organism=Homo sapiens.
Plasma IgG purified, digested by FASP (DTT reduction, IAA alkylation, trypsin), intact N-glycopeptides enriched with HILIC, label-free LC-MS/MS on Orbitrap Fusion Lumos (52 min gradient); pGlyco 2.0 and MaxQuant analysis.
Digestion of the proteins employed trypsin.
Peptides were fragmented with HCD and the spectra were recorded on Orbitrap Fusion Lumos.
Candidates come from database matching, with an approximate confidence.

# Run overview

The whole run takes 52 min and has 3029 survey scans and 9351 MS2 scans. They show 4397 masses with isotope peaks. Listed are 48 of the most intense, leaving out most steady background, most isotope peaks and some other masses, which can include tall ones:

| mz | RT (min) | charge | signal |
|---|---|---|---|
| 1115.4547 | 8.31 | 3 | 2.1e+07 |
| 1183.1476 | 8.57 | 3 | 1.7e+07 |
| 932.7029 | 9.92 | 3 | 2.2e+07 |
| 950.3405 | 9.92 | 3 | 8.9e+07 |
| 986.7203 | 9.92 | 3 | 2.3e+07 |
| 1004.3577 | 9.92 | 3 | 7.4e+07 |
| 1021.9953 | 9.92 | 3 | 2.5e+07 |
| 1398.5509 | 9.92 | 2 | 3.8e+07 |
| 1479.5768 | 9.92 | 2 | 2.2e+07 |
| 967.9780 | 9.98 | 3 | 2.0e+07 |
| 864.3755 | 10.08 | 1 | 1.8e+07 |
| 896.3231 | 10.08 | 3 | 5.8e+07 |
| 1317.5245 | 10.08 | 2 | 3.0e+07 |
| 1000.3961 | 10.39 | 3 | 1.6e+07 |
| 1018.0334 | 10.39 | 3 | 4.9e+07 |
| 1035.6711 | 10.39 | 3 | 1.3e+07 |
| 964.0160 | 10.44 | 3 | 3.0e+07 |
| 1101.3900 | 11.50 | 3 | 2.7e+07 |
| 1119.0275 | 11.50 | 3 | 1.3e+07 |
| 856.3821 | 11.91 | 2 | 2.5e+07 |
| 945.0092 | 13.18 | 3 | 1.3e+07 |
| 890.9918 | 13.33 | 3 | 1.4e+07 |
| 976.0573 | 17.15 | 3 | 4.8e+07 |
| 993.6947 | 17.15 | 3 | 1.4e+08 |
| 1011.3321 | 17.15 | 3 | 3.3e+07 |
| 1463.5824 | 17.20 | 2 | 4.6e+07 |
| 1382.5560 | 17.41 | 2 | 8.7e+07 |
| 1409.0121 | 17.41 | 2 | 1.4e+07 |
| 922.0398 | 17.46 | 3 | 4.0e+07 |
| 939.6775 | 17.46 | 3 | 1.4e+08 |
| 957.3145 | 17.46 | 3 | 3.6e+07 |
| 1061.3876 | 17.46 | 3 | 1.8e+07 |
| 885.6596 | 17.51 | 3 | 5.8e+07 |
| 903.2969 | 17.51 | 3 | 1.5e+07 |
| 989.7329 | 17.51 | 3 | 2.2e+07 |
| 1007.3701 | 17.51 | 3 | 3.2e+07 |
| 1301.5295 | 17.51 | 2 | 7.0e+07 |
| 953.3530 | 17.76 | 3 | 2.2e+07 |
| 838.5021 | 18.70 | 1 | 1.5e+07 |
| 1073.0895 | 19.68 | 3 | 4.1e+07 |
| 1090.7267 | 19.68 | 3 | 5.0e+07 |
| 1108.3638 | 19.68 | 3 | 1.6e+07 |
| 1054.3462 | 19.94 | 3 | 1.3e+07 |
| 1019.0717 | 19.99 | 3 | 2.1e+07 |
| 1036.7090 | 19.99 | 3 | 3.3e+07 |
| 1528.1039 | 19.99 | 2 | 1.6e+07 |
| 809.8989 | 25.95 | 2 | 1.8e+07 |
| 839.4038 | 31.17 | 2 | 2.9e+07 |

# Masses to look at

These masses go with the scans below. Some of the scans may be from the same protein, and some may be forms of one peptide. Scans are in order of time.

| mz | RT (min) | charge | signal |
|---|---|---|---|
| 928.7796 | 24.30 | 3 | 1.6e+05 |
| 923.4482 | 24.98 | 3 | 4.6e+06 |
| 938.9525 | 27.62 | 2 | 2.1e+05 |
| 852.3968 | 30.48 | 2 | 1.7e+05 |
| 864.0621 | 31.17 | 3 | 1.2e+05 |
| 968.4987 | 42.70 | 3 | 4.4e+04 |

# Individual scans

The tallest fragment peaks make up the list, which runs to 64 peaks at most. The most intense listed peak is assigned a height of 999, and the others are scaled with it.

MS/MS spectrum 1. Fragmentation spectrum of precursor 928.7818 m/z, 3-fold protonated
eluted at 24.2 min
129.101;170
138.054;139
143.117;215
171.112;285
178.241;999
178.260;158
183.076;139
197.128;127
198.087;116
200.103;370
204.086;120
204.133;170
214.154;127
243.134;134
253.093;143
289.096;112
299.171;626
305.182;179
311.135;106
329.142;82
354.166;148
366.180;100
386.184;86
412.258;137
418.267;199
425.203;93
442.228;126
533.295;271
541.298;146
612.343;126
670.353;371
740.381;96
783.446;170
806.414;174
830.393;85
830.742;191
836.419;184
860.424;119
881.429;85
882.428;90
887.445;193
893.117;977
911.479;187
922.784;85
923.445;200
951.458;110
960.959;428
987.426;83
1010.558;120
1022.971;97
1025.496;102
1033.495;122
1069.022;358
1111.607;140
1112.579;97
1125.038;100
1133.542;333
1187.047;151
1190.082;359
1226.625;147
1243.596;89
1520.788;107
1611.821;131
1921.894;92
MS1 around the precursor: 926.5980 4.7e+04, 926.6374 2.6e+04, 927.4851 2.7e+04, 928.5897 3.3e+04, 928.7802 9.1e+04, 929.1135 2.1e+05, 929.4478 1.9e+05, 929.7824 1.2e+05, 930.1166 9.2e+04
What it could be: unassigned

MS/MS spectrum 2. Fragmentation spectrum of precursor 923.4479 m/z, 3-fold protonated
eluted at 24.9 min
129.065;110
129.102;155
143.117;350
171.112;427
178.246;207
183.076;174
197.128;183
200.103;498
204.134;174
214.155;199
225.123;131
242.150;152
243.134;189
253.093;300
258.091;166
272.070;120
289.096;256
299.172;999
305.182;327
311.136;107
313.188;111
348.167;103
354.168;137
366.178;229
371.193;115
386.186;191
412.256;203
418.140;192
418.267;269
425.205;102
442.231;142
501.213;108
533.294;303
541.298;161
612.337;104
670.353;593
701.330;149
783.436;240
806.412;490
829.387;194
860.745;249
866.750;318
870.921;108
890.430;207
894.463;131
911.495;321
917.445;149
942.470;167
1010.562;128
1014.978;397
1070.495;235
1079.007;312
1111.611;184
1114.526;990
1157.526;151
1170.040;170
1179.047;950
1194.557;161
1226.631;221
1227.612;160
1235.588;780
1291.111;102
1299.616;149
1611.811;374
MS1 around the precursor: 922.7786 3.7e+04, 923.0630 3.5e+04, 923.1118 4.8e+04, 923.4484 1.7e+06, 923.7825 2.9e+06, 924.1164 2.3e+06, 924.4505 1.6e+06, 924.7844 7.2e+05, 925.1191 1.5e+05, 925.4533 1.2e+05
What it could be:
1) VAQLEAQC[Carbamidomethyl]QEPC[Carbamidomethyl]KDTVQIHDITGK (confident, 99%)
Peak assignments:
ion	m/z
y1-H2O	129.10
a2	143.12
b2	171.11
internal AQ	200.10
y2	204.13
internal QL-CO	214.16
internal LE-H2O	225.12
internal QL	242.15
internal LE	243.13
internal HD	253.09
internal PC[Carbamidomethyl]	258.09
internal QC[Carbamidomethyl]	289.10
b3	299.17
y3	305.18
internal AQL	313.19
internal IHD	366.18
internal QLE	371.19
internal PC[Carbamidomethyl]K	386.19
b4	412.26
internal C[Carbamidomethyl]QE	418.14
y4	418.27
internal AQLE	442.23
internal PC[Carbamidomethyl]KD	501.21
y5	533.29
b5	541.30
b6	612.34
y6	670.35
internal PC[Carbamidomethyl]KDTV	701.33
y7	783.44
y14^2	806.41
y22^3	866.75
y23^3	890.43
y8-NH3	894.46
y8	911.50
parent-H2O^3	917.45
y9	1010.56
y17^2	1014.98
y18-NH3^2	1070.50
y18^2	1079.01
y10	1111.61
y19^2	1114.53
b10	1157.53
y20-H2O^2	1170.04
y20^2	1179.05
y11	1226.63
y21^2	1235.59
y22-NH3^2	1291.11
y22^2	1299.62
y14	1611.81

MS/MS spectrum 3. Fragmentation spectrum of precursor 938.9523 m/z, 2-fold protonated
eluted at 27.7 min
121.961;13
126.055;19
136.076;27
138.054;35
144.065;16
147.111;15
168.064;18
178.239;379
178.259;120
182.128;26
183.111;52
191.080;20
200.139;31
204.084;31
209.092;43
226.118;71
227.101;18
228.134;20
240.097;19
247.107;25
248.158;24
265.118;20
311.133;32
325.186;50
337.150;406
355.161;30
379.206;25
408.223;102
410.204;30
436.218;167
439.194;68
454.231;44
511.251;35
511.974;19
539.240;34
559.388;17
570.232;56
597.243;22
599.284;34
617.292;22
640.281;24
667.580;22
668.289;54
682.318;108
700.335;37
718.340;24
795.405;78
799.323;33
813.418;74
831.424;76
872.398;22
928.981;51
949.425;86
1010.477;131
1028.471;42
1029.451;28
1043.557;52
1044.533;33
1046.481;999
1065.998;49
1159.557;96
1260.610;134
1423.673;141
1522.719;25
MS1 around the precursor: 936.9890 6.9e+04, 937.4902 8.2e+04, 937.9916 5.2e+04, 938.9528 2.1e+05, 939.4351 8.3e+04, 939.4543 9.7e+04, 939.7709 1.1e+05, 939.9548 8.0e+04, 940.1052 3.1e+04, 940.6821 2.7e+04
What it could be:
1) EPQVYTLPPSQEEMTK (confident, 99%)
Peak assignments:
ion	m/z
Y immonium	136.08
y1	147.11
internal QV-CO	200.14
b2-H2O	209.09
internal PQ	226.12
b2	227.10
internal QV	228.13
internal YT-H2O	247.11
y2	248.16
internal YT	265.12
internal PQV	325.19
b3-H2O	337.15
b3	355.16
y3	379.21
internal PPSQ	410.20
b4-H2O	436.22
b4	454.23
internal PPSQE	539.24
b5-H2O	599.28
b5	617.29
internal PPSQEE	668.29
b6-H2O	700.34
b6	718.34
b7-H2O	813.42
b7	831.42
y8	949.43
y9-H2O	1028.47
y9-NH3	1029.45
y9	1046.48
y10	1159.56
y11	1260.61
y12	1423.67
y13	1522.72

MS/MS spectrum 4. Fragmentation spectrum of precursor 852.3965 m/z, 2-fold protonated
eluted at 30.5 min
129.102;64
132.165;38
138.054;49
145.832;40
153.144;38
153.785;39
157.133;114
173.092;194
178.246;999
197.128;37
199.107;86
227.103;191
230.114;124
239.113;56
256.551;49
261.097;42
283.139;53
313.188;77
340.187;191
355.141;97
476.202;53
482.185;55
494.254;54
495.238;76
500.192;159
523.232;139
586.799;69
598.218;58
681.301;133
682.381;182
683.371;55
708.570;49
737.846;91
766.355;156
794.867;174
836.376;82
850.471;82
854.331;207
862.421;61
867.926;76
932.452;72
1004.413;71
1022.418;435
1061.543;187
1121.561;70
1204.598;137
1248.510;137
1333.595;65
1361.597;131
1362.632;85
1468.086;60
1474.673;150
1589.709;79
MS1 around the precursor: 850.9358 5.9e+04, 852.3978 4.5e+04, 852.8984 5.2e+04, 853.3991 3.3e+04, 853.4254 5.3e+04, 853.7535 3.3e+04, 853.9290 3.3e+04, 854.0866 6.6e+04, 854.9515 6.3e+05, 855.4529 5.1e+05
What it could be:
1) THTC[Carbamidomethyl]PPC[Carbamidomethyl]PAPELLGGP (confident, 99%)
Peak assignments:
ion	m/z
y2	173.09
internal PE-CO	199.11
internal PE	227.10
y3	230.11
b2	239.11
internal PEL	340.19
internal C[Carbamidomethyl]PP	355.14
b8^2	476.20
b4-H2O	482.19
b4	500.19
internal PPC[Carbamidomethyl]PA	523.23
b12^2	681.30
y7	682.38
b13^2	737.85
b14^2	766.36
b15^2	794.87
y9	850.47
b7	854.33
b9-H2O	1004.41
b9	1022.42
y12	1204.60
b11	1248.51
a12	1333.60
b12	1361.60
b13	1474.67

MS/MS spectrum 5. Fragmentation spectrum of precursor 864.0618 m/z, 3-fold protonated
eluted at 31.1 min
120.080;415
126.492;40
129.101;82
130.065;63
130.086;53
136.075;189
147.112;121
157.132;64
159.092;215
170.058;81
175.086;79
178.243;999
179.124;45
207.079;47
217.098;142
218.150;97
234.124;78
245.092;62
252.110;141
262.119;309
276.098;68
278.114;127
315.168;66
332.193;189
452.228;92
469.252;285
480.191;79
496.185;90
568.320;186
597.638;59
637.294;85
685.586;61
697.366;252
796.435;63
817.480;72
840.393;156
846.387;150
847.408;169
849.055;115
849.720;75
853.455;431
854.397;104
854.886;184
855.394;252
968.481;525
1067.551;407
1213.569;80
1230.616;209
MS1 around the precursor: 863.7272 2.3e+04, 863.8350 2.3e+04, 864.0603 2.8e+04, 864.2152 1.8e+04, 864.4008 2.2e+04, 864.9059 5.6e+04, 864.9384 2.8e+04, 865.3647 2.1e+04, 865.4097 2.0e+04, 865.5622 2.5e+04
What it could be:
1) SQEDPEVQFNWYVDGVEVHNAK (confident, 99%)
Peak assignments:
ion	m/z
F immonium	120.08
y1-H2O	129.10
y1-NH3	130.09
Y immonium	136.08
y1	147.11
W immonium	159.09
y2	218.15
internal FN-CO	234.12
internal HN	252.11
internal FN	262.12
y3-NH3	315.17
y3	332.19
y4-NH3	452.23
y4	469.25
y5	568.32
y6	697.37
y7	796.44
y8	853.46
y9	968.48
y10	1067.55
y11	1230.62

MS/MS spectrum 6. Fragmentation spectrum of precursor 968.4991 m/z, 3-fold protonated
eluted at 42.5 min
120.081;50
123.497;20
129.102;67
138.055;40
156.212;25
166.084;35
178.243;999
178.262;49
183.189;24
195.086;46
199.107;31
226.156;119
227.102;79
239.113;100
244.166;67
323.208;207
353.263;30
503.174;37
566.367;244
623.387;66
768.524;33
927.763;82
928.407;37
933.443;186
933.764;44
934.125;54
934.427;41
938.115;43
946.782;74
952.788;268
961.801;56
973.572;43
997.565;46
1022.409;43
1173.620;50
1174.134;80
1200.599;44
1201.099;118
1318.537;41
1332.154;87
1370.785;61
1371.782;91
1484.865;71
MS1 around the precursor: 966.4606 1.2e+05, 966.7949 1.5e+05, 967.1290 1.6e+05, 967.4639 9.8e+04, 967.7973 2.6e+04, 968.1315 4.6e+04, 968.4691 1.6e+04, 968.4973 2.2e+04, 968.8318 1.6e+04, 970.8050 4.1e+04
What it could be:
1) KPQRIPGSPAVTAASSNTDMTYGGLASPK as its M+1 isotope (tentative, 50%)
Peak assignments:
ion	m/z
y1-H2O	129.10
b2	226.16
y2	244.17
b5	623.39

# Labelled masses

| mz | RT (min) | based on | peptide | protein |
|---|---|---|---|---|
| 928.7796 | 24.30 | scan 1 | no label | - |
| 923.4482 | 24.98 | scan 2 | VAQLEAQC[Carbamidomethyl]QEPC[Carbamidomethyl]KDTVQIHDITGK | FGG |
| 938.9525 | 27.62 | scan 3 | EPQVYTLPPSQEEMTK | IGHG4 |
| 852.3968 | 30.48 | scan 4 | THTC[Carbamidomethyl]PPC[Carbamidomethyl]PAPELLGGP | Immunoglobulin gamma-1 heavy chain (P0DOX5) (or a close relative) |
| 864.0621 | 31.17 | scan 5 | SQEDPEVQFNWYVDGVEVHNAK | IGHG4 |
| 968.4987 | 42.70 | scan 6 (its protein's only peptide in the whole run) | KPQRIPGSPAVTAASSNTDMTYGGLASPK as its M+1 isotope (only a guess) | MYCBP2, if the peptide is right (rests on one peptide) |

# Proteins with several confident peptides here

- Scans 3 and 5: 2 peptides of Immunoglobulin heavy constant gamma 4 (IGHG4, P01861). These scans cover residues 147-168 and 225-240 of its 396 residues.